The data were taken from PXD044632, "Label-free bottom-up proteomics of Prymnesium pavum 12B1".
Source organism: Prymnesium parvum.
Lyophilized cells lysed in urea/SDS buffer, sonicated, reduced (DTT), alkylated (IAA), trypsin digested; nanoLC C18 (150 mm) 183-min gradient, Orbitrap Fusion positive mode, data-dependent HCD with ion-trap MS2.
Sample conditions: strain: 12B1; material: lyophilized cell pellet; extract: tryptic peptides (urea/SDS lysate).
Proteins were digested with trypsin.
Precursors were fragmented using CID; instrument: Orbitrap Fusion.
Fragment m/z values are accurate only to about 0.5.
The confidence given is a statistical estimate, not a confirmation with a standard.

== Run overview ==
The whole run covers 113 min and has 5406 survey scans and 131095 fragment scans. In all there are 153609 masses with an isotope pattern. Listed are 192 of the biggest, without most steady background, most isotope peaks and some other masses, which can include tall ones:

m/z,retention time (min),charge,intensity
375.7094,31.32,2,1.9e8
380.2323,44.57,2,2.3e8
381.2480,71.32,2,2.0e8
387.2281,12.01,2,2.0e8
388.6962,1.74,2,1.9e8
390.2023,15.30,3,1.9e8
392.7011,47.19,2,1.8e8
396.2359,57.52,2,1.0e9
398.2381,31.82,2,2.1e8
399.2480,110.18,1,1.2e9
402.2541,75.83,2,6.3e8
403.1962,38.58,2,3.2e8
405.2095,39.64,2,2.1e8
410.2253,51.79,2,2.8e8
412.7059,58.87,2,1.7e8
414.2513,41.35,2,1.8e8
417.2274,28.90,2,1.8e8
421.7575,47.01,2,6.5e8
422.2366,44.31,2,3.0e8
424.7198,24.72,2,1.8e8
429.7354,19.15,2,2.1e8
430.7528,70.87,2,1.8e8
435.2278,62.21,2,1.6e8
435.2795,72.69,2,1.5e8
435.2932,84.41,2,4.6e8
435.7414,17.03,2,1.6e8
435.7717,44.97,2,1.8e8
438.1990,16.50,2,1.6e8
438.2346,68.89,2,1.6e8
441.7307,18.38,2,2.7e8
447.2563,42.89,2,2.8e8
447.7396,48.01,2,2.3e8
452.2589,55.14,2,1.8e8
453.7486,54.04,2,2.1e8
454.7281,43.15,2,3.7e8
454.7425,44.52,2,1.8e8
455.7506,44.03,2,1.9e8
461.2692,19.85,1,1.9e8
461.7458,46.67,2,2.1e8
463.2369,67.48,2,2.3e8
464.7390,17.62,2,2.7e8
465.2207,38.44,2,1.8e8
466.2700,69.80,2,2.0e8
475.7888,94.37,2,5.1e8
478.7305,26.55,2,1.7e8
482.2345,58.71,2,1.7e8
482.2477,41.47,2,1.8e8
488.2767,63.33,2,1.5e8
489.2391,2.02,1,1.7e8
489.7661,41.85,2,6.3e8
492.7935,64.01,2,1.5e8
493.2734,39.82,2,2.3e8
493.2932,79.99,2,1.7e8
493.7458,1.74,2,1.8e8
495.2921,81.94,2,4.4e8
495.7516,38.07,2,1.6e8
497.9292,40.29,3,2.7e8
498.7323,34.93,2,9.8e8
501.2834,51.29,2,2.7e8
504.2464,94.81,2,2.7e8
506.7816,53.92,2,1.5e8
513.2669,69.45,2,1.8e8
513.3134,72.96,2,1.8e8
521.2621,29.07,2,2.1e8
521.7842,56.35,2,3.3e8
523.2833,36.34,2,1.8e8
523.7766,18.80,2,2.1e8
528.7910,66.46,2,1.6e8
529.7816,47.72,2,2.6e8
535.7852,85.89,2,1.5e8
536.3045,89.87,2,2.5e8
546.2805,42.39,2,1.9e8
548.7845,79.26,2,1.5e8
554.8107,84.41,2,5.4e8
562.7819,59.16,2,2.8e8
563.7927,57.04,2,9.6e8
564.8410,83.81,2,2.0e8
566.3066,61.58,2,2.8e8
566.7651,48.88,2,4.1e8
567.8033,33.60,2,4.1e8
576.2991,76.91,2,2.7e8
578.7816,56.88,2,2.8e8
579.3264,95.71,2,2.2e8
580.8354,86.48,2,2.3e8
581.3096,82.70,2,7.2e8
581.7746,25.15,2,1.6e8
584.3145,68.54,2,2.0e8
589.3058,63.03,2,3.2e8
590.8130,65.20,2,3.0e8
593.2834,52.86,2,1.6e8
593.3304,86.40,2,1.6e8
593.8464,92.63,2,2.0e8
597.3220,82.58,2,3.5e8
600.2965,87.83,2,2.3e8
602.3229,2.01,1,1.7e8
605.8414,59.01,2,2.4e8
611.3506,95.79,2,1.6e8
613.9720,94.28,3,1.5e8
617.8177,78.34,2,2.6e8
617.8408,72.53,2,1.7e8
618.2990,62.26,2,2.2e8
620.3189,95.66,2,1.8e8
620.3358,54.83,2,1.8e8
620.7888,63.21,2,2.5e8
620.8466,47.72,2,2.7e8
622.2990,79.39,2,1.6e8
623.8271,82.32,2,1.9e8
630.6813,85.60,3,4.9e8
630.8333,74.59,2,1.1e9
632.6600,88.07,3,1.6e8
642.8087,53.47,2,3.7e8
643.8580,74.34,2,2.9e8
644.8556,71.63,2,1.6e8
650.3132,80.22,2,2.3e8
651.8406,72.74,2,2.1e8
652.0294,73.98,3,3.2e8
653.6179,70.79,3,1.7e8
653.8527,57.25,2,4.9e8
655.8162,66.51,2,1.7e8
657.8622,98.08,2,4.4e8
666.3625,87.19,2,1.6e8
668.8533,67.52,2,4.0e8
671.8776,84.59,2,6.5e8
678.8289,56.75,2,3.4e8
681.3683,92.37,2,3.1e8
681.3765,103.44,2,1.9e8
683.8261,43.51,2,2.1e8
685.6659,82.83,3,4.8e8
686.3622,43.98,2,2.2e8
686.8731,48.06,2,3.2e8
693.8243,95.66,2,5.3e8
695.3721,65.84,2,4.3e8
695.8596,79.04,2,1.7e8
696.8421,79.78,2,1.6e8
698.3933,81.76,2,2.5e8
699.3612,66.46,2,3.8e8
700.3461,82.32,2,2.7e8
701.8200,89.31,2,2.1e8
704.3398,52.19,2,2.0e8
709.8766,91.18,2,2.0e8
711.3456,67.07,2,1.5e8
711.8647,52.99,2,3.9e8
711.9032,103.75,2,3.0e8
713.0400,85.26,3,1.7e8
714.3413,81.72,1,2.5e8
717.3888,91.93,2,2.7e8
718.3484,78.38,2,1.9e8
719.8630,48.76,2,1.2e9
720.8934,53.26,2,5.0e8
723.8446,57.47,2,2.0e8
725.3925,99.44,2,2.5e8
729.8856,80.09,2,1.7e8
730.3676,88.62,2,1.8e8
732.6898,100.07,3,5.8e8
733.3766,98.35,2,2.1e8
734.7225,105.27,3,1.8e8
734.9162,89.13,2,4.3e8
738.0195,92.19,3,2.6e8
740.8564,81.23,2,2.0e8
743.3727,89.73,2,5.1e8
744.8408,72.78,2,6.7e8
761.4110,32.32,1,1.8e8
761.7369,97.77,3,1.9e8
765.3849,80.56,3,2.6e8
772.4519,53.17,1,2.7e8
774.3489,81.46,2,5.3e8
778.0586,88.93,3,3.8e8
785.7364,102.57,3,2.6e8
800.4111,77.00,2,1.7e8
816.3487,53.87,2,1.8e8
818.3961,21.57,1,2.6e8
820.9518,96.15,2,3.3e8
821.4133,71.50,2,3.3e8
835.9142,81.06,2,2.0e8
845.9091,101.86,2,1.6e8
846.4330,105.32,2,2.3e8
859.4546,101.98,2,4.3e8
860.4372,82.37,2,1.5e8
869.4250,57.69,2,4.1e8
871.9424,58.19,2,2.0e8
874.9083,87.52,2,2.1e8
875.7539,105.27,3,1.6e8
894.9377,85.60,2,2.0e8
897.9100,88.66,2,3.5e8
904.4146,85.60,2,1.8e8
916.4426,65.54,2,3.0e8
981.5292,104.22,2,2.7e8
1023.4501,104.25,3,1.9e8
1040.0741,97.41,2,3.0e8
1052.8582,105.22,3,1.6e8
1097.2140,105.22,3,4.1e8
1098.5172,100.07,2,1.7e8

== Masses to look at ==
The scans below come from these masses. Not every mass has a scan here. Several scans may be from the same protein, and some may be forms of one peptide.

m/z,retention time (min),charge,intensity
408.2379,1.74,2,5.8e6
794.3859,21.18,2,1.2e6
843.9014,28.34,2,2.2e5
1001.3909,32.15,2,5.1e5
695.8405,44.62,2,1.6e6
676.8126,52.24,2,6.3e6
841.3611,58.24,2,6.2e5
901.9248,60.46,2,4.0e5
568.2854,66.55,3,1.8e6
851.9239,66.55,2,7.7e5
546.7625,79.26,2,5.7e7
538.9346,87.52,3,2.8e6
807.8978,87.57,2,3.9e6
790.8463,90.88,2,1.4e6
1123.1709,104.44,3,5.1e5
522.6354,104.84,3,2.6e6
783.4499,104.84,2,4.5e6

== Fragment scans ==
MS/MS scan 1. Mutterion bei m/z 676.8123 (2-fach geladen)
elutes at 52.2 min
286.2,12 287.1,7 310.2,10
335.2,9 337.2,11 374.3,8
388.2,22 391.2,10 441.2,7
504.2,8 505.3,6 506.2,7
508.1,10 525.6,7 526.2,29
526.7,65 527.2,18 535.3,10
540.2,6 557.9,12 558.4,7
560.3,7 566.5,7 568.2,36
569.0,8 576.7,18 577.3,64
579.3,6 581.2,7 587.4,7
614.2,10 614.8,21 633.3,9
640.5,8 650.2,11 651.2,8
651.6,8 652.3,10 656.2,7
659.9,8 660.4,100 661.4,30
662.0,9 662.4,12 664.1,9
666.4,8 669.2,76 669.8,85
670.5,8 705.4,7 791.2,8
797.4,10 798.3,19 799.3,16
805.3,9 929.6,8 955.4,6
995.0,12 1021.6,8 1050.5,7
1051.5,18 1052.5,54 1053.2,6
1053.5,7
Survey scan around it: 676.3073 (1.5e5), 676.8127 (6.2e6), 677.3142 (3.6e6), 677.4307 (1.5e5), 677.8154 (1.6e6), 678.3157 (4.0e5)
Peak annotations: no ion series assigned
Proposed peptides: no peptide assigned

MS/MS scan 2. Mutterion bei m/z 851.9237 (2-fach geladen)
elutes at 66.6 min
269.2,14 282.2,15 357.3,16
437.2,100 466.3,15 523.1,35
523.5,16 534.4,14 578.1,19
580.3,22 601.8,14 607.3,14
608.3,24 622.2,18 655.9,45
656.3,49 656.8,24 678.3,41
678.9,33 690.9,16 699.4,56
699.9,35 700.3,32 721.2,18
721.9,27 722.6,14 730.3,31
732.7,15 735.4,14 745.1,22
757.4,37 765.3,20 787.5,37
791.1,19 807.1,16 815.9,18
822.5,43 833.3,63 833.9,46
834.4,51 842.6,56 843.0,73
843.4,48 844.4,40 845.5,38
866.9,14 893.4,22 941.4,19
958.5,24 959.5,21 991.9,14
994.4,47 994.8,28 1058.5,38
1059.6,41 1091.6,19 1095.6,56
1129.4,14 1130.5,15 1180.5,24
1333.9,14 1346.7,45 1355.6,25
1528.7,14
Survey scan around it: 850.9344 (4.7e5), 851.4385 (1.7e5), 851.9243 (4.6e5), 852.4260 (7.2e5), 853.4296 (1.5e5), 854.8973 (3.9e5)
Peak annotations: 466.3: y4, 523.1: y5, 735.4: y7, 822.5: y8, 893.4: y9, 994.4: y10, 1095.6: y11, 1346.7: y14, 730.3: y15^2, 357.3: b3, 608.3: b6, 1180.5: b12, 1528.7: b16, 580.3: a6, 843.0: precursor-18^2
Proposed peptides:
1) NELGGHTTASLVGFSGR, 99%
Source protein: Uncharacterized protein (AB1Y20_018625, A0AB34JNS2)

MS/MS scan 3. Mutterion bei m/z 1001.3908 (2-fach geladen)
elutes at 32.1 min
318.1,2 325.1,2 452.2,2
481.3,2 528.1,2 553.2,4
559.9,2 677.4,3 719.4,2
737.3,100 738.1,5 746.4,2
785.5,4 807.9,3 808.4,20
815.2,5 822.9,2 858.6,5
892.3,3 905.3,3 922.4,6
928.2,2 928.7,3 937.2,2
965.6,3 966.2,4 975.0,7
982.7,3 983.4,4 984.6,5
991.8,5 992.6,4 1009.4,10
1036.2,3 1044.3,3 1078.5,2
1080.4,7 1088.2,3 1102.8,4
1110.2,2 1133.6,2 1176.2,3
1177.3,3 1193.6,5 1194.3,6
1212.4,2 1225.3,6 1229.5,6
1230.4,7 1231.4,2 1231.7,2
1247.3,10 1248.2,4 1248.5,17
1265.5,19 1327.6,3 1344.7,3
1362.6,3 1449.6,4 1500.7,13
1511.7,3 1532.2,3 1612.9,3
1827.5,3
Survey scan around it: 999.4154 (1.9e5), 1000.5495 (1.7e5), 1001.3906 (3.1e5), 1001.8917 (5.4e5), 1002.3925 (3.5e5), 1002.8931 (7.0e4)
Peak annotations: 452.2: y3, 553.2: y4, 737.3: y6, 808.4: y7, 922.4: y8, 1009.4: y9, 1500.7: y13, 892.3: b9, 1080.4: b11, 1194.3: b12, 1265.5: b13, 1362.6: b14, 1449.6: b15, 1827.5: b18, 719.4: y6-18, 905.3: y8-17, 1177.3: b12-17, 1247.3: b13-18, 1248.5: b13-17, 1248.2: b13-18+i
Proposed peptides:
1) GASNGDC[Carbamidomethyl]DDTSNAPSTNYR, 99%
Source protein: Leishmanolysin-like peptidase (AB1Y20_003895, A0AB34J7K5)

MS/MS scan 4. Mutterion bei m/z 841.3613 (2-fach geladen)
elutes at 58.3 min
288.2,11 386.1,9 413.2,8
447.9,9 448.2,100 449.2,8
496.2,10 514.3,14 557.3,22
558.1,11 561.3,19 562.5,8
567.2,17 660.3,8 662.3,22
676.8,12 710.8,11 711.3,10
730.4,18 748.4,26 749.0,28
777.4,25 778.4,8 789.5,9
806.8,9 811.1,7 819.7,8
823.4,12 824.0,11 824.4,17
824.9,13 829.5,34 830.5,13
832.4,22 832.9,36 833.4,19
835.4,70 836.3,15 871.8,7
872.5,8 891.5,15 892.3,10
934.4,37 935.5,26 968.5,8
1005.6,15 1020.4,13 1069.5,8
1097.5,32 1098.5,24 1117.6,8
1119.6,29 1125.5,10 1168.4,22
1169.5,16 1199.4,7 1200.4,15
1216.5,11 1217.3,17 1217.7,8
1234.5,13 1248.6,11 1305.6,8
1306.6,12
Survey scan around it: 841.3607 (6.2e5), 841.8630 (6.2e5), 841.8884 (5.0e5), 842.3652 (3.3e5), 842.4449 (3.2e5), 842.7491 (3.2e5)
Peak annotations: 288.2: y2, 448.2: y3, 561.3: y4, 662.3: y5, 777.4: y6, 891.5: y7, 1005.6: y8, 1119.6: y9, 1248.6: y10, 1305.6: y11, 1020.4: b9, 1234.5: b11, 660.3: b6-17, 1216.5: b11-18, 832.4: precursor-18^2, 449.2: y3+i, 562.5: y4+i, 778.4: y6+i, 892.3: y7+i
Proposed peptides:
1) FDNGENNNDTIC[Carbamidomethyl]IR, 99%
Source protein: RRM domain-containing protein (AB1Y20_007189, A0AB34IVD5)

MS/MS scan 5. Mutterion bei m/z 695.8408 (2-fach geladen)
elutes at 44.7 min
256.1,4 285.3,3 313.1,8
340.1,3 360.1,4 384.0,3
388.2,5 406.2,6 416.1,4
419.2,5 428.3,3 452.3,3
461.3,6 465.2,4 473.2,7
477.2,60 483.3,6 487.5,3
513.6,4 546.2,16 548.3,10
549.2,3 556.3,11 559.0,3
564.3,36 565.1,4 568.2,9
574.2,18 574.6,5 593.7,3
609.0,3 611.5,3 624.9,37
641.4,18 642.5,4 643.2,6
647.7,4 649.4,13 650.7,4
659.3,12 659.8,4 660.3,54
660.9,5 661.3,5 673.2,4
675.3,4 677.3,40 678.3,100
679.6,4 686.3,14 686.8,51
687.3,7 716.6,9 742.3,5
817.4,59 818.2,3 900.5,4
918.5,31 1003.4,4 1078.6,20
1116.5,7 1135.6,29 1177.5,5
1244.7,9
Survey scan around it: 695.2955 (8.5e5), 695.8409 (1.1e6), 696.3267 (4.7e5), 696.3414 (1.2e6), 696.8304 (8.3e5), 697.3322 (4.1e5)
Peak annotations: 388.2: y3, 548.3: y4, 649.4: y5, 817.4: y7, 918.5: y8, 1078.6: y9, 1135.6: y10, 568.2: y10^2, 624.9: y11^2, 660.3: y12^2, 256.1: b3, 313.1: b4, 473.2: b5, 574.2: b6, 742.3: b8, 1003.4: b10, 1244.7: b12, 900.5: y8-18, 556.3: b6-18, 285.3: a4, 686.8: precursor-18^2, 549.2: y4+i
Proposed peptides:
1) AAIGC[Carbamidomethyl]TPATC[Carbamidomethyl]QIK, 99%
Source protein: Leishmanolysin-like peptidase (AB1Y20_003895, A0AB34J7K5)

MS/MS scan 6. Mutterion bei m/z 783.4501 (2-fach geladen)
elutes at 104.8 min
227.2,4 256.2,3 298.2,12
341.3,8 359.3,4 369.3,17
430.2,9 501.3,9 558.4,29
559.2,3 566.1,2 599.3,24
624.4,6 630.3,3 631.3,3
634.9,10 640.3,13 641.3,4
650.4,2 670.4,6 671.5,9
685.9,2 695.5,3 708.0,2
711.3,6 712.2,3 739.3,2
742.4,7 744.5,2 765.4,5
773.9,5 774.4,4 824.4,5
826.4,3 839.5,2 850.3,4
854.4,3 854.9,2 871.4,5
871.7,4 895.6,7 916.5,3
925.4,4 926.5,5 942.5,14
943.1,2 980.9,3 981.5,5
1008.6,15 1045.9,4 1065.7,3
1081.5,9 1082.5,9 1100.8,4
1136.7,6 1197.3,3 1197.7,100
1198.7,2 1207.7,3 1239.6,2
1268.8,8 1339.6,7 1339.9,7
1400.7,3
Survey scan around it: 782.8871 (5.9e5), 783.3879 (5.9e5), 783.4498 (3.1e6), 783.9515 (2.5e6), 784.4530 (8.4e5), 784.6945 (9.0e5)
Peak annotations: 359.3: y3, 430.2: y4, 501.3: y5, 558.4: y6, 671.5: y7, 742.4: y8, 871.4: y9, 942.5: y10, 1100.8: y12, 1197.7: y13, 599.3: y13^2, 1268.8: y14, 634.9: y14^2, 1339.9: y15, 670.4: y15^2, 227.2: b2, 298.2: b3, 369.3: b4, 624.4: b7, 695.5: b8, 824.4: b9, 895.6: b10, 1008.6: b11, 1065.7: b12, 1136.7: b13, 1207.7: b14, 925.4: y10-17, 774.4: precursor-18^2, 559.2: y6+i, 1198.7: y13+i
Proposed peptides:
1) LIAAPSAAEALGAALAR, 99%
Source protein: Uncharacterized protein (AB1Y20_018625, A0AB34JNS2)

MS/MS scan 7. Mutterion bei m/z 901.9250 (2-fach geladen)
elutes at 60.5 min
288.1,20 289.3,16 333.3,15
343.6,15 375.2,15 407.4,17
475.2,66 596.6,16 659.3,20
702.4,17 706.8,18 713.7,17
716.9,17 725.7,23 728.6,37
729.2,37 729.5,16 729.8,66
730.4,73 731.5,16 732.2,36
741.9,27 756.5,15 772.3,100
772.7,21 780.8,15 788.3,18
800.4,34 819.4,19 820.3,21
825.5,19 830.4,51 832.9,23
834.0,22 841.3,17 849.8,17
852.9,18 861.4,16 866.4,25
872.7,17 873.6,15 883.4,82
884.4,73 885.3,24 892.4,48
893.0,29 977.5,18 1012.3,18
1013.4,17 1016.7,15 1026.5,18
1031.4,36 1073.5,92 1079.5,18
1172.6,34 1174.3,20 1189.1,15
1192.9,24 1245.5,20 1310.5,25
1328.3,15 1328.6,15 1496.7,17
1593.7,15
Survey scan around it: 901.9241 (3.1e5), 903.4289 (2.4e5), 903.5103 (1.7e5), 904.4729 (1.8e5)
Peak annotations: 475.2: y5, 772.3: y8, 1073.5: y11, 1172.6: y12, 730.4: b9, 1031.4: b12, 1328.6: b15, 825.5: y9-18, 1310.5: b15-18, 1496.7: b17-18, 702.4: a9, 893.0: precursor-18^2, 731.5: b9+i
Proposed peptides:
1) GAAASGDTVDDAPSISVGGR, 90%
Source protein: Vacuolar protein sorting-associated protein 13 (AB1Y20_005257, A0AB34J432)

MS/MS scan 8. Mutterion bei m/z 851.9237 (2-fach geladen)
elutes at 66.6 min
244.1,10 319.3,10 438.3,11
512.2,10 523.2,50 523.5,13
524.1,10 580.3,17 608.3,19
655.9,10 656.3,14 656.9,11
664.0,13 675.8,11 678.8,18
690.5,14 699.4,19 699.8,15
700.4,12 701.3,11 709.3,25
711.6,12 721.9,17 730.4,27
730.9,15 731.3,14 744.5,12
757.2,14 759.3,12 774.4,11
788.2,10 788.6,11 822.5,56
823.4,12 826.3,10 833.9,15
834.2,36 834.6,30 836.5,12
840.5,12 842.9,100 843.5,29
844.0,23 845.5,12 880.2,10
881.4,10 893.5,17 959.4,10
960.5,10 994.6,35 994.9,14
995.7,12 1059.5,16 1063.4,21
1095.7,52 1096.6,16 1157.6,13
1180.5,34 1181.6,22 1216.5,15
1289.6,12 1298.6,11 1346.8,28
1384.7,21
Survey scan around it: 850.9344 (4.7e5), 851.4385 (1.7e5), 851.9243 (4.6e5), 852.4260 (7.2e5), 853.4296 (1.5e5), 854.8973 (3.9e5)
Same precursor as scan 2 and at about the same time. Recurring here: that scan's b12, y5, y8, y9, y10, y11, y14 and y15^2.
Peak annotations: 319.3: y3, 523.2: y5, 822.5: y8, 893.5: y9, 994.6: y10, 1095.7: y11, 1289.6: y13, 1346.8: y14, 730.4: y15^2, 244.1: b2, 608.3: b6, 709.3: b7, 1180.5: b12, 1384.7: b14, 580.3: a6, 842.9: precursor-18^2, 823.4: y8+i, 1096.6: y11+i, 1181.6: b12+i
Proposed peptides:
1) NELGGHTTASLVGFSGR, 99%
Source protein: Uncharacterized protein (AB1Y20_018625, A0AB34JNS2)

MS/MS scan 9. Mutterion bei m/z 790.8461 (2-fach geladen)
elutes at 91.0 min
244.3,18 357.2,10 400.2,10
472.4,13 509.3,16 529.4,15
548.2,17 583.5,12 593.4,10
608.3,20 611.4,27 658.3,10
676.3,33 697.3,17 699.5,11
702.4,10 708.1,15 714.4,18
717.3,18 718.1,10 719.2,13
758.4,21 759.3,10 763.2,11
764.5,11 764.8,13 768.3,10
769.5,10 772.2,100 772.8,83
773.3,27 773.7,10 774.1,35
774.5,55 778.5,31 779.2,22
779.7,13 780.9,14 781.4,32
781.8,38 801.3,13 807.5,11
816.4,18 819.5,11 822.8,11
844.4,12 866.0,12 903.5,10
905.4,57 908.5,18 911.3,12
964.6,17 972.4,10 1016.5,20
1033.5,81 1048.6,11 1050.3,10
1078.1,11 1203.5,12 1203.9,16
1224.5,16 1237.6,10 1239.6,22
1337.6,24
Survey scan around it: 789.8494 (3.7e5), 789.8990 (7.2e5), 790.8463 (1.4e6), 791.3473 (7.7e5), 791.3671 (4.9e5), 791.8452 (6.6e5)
Peak annotations: 244.3: y2, 357.2: y3, 472.4: y4, 529.4: y5, 717.3: y7, 774.5: y8, 905.4: y9, 1033.5: y10, 1203.5: y12, 548.2: b5, 676.3: b6, 807.5: b7, 1224.5: b12, 1337.6: b13, 1016.5: y10-17, 658.3: b6-18, 781.8: precursor-18^2
Proposed peptides:
1) MMDGIQMGGMGDLPK, 99%
Source protein: Uncharacterized protein (AB1Y20_004056, A0AB34J8V3)

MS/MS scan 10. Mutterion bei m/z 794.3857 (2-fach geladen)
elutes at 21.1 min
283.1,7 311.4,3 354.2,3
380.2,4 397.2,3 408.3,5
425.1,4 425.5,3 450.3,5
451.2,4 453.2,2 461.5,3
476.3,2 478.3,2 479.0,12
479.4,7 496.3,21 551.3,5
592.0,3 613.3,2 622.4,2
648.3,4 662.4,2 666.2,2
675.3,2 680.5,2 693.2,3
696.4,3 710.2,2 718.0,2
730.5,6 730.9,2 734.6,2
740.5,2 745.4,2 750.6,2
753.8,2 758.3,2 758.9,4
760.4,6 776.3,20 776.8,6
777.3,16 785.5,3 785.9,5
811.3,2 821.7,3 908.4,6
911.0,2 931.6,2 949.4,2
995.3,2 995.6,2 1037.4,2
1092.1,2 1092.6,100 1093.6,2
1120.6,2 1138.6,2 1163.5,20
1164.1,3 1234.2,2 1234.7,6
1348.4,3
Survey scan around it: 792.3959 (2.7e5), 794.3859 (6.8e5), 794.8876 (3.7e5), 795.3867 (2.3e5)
Peak annotations: 450.3: y4, 551.3: y5, 622.4: y6, 693.2: y7, 908.4: y9, 995.6: y10, 1092.6: y11, 1163.5: y12, 1234.7: y13, 758.9: y16^2, 354.2: b4, 425.1: b5, 496.3: b6, 680.5: b8, 1138.6: b13, 408.3: b5-17, 479.0: b6-17, 662.4: b8-18, 949.4: b11-17, 1120.6: b13-18, 397.2: a5, 785.5: precursor-18^2, 1093.6: y11+i
Proposed peptides:
1) APANAAPSSQAATSTSR, 99%
Source protein: Leishmanolysin-like peptidase (AB1Y20_003895, A0AB34J7K5)

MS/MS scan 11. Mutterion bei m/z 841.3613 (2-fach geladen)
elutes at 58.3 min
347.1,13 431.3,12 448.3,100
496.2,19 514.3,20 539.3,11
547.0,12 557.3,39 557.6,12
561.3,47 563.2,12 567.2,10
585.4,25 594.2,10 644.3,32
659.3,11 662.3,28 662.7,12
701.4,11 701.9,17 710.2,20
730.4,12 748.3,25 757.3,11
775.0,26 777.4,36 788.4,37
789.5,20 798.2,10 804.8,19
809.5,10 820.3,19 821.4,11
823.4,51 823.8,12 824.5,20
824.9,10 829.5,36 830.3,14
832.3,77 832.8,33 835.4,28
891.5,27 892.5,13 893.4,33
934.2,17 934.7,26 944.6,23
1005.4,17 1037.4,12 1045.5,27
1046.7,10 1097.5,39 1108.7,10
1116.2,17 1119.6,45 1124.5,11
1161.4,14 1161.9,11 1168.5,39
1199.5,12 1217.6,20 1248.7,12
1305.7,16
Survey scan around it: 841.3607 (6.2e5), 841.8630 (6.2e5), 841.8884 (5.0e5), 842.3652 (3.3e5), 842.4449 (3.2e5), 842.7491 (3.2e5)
The same precursor as scan 4 and at about the same time. Shared peaks include scan 4's y4, y5, y6, y7, y8, y9, y10 and y11.
Peak annotations: 448.3: y3, 561.3: y4, 662.3: y5, 777.4: y6, 891.5: y7, 1005.4: y8, 1119.6: y9, 1248.7: y10, 1305.7: y11, 563.2: b5, 659.3: b6-18, 1217.6: b11-17, 832.3: precursor-18^2, 892.5: y7+i
Proposed peptides:
1) FDNGENNNDTIC[Carbamidomethyl]IR, 99%
Source protein: RRM domain-containing protein (AB1Y20_007189, A0AB34IVD5)

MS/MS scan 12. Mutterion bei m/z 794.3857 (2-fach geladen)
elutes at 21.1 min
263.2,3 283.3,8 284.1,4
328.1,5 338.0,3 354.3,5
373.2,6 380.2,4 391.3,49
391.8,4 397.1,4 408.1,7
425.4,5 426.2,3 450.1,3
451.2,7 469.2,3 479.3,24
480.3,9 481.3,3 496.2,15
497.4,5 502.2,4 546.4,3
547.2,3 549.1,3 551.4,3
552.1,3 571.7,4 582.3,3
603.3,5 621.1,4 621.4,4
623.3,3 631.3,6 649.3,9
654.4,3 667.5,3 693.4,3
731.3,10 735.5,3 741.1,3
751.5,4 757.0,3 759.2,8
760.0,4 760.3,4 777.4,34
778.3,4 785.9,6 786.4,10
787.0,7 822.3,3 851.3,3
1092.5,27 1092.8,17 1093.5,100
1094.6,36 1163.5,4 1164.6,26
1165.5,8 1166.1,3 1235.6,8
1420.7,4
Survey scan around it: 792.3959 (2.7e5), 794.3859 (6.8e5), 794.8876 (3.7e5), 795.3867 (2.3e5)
The same precursor as scan 10 and at about the same time. Recurring here: that scan's b4, b5, b6, y4, y5, y7, y11 and y12.
Peak annotations: 450.1: y4, 551.4: y5, 693.4: y7, 1092.5: y11, 1163.5: y12, 582.3: y12^2, 354.3: b4, 425.4: b5, 496.2: b6, 408.1: b5-17, 479.3: b6-17, 397.1: a5, 786.4: precursor-17^2, 480.3: b6-17+i, 497.4: b6+i
Proposed peptides:
1) APANAAPSSQAATSTSR, 90%
Source protein: Leishmanolysin-like peptidase (AB1Y20_003895, A0AB34J7K5)

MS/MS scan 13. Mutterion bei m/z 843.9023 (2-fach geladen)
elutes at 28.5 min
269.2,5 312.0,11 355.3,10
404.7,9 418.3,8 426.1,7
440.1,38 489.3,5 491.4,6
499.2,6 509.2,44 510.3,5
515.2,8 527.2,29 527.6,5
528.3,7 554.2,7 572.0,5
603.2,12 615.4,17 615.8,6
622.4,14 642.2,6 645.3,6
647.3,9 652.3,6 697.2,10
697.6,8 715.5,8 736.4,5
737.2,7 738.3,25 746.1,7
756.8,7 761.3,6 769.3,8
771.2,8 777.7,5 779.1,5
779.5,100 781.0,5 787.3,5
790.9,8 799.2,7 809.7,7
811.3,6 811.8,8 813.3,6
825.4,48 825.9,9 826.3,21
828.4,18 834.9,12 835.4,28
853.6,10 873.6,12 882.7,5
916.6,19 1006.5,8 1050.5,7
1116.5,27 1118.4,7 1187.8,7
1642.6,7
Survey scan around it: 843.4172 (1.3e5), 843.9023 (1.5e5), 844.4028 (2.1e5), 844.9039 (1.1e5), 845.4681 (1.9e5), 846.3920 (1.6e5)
Peak annotations: 787.3: y7, 916.6: y8, 1116.5: y10, 1187.8: y11, 642.2: b7, 769.3: y7-18, 554.2: b6-17, 834.9: precursor-18^2
Proposed peptides:
1) KANGEAAEEGEANQLR, 90%
Source protein: Uncharacterized protein (AB1Y20_018625, A0AB34JNS2)

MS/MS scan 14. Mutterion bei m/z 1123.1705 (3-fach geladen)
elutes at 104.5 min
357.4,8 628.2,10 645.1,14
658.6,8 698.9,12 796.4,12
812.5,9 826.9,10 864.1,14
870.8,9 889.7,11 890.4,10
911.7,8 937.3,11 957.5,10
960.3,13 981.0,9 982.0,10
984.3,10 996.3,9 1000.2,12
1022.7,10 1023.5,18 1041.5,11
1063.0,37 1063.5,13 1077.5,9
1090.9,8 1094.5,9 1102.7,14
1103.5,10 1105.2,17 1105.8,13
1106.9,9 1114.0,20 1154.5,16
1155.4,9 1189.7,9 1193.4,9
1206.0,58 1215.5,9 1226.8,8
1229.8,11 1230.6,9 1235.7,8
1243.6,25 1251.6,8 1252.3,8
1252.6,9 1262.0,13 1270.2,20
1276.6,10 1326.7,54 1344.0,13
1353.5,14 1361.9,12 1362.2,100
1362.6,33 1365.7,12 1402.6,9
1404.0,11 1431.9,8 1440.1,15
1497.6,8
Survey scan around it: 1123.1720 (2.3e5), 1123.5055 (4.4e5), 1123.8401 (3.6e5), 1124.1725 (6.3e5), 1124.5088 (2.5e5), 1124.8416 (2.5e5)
Peak annotations: 890.4: y14^2, 1063.0: y17^2, 1206.0: y20^2, 1270.2: y21^2, 1326.7: y22^2, 1362.2: y23^2, 1440.1: y25^2, 1497.6: y26^2, 645.1: b6, 957.5: b9, 1243.6: b12, 628.2: b6-17, 1041.5: b10-17, 1402.6: y11-17 or y24-18^2
Proposed peptides:
1) C[Carbamidomethyl]VDNGVALQTANPTFC[Carbamidomethyl]TVQNEFQC[Carbamidomethyl]TIDHK, 90%
Source protein: Leishmanolysin-like peptidase (AB1Y20_003895, A0AB34J7K5)

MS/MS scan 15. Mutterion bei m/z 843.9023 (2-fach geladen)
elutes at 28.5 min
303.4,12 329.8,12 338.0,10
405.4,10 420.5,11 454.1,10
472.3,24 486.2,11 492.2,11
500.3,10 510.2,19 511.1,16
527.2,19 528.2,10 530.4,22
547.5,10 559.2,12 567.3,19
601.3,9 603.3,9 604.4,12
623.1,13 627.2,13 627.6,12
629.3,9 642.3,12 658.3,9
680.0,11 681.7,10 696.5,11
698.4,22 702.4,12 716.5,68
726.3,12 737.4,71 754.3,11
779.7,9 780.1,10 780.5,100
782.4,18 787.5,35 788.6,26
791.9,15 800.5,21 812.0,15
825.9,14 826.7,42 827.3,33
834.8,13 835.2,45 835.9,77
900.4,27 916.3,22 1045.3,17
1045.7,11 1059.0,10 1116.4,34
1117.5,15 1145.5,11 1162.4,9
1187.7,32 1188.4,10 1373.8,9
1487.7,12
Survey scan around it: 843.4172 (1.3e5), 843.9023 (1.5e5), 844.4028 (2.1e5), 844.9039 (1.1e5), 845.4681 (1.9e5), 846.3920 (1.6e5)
Same precursor as scan 13 and at about the same time. Recurring here: that scan's b7, y7, y8, y10 and y11.
Peak annotations: 530.4: y4, 601.3: y5, 787.5: y7, 916.3: y8, 1045.7: y9, 1116.4: y10, 1187.7: y11, 1373.8: y13, 1487.7: y14, 780.1: y15^2, 500.3: b5, 642.3: b7, 900.4: b9, 472.3: a5, 835.2: precursor-18^2, 1117.5: y10+i
Proposed peptides:
1) KANGEAAEEGEANQLR, 99%
Source protein: Uncharacterized protein (AB1Y20_018625, A0AB34JNS2)

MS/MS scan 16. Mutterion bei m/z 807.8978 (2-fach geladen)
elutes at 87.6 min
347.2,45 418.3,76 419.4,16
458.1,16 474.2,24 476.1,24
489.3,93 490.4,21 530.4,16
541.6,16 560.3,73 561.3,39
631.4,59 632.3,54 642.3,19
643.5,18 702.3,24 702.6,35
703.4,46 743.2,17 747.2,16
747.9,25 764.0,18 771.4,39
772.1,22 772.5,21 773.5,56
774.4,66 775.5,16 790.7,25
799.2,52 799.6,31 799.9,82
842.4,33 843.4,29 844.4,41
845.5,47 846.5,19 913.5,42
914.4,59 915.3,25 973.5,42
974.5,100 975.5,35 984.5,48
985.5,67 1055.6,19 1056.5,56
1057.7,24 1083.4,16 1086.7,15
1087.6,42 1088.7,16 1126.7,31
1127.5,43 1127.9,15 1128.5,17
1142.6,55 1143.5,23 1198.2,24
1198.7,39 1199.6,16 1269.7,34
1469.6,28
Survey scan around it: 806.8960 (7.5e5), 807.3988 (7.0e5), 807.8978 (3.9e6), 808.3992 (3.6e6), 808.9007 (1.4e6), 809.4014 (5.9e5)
Peak annotations: 347.2: y3, 418.3: y4, 489.3: y5, 560.3: y6, 631.4: y7, 702.6: y8, 773.5: y9, 844.4: y10, 973.5: y11, 1086.7: y12, 458.1: b5, 642.3: b7, 771.4: b8, 842.4: b9, 913.5: b10, 984.5: b11, 1055.6: b12, 1126.7: b13, 799.2: precursor-18^2, 419.4: y4+i, 490.4: y5+i
Proposed peptides:
1) AADEAALEAAAAAAAAEK, 99%
Source protein: Uncharacterized protein (AB1Y20_018625, A0AB34JNS2)

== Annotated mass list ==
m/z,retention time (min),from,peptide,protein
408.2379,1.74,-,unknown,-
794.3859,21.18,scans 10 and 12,APANAAPSSQAATSTSR,Leishmanolysin-like peptidase (A0AB34J7K5)
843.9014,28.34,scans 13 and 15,KANGEAAEEGEANQLR,Uncharacterized protein (A0AB34JNS2)
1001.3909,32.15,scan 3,GASNGDC[Carbamidomethyl]DDTSNAPSTNYR,Leishmanolysin-like peptidase (A0AB34J7K5)
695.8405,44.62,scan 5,AAIGC[Carbamidomethyl]TPATC[Carbamidomethyl]QIK,Leishmanolysin-like peptidase (A0AB34J7K5)
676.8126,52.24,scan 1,unknown,-
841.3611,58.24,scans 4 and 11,FDNGENNNDTIC[Carbamidomethyl]IR,RRM domain-containing protein (A0AB34IVD5)
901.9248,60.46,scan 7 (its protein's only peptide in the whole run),GAAASGDTVDDAPSISVGGR,Vacuolar protein sorting-associated protein 13 (A0AB34J432) (rests on one peptide)
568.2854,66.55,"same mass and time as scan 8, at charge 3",NELGGHTTASLVGFSGR,Uncharacterized protein (A0AB34JNS2)
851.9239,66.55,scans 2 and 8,NELGGHTTASLVGFSGR,Uncharacterized protein (A0AB34JNS2)
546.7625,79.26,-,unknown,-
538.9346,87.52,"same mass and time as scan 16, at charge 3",AADEAALEAAAAAAAAEK,Uncharacterized protein (A0AB34JNS2)
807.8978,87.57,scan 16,AADEAALEAAAAAAAAEK,Uncharacterized protein (A0AB34JNS2)
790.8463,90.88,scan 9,MMDGIQMGGMGDLPK,Uncharacterized protein (A0AB34J8V3)
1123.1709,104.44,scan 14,C[Carbamidomethyl]VDNGVALQTANPTFC[Carbamidomethyl]TVQNEFQC[Carbamidomethyl]TIDHK,Leishmanolysin-like peptidase (A0AB34J7K5)
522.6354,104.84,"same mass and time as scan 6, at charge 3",LIAAPSAAEALGAALAR,Uncharacterized protein (A0AB34JNS2)
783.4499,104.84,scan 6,LIAAPSAAEALGAALAR,Uncharacterized protein (A0AB34JNS2)

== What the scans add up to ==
- Scans 2, 6, 8, 13, 15 and 16: 4 peptides of Uncharacterized protein (AB1Y20_018625, A0AB34JNS2). These scans cover residues 25-41, 164-180, 217-232 and 521-538 of its 734 residues.
- Scans 3, 5, 10, 12 and 14: 4 peptides of Leishmanolysin-like peptidase (AB1Y20_003895, A0AB34J7K5). These scans cover residues 409-437, 478-496, 780-792 and 937-953 of its 969 residues.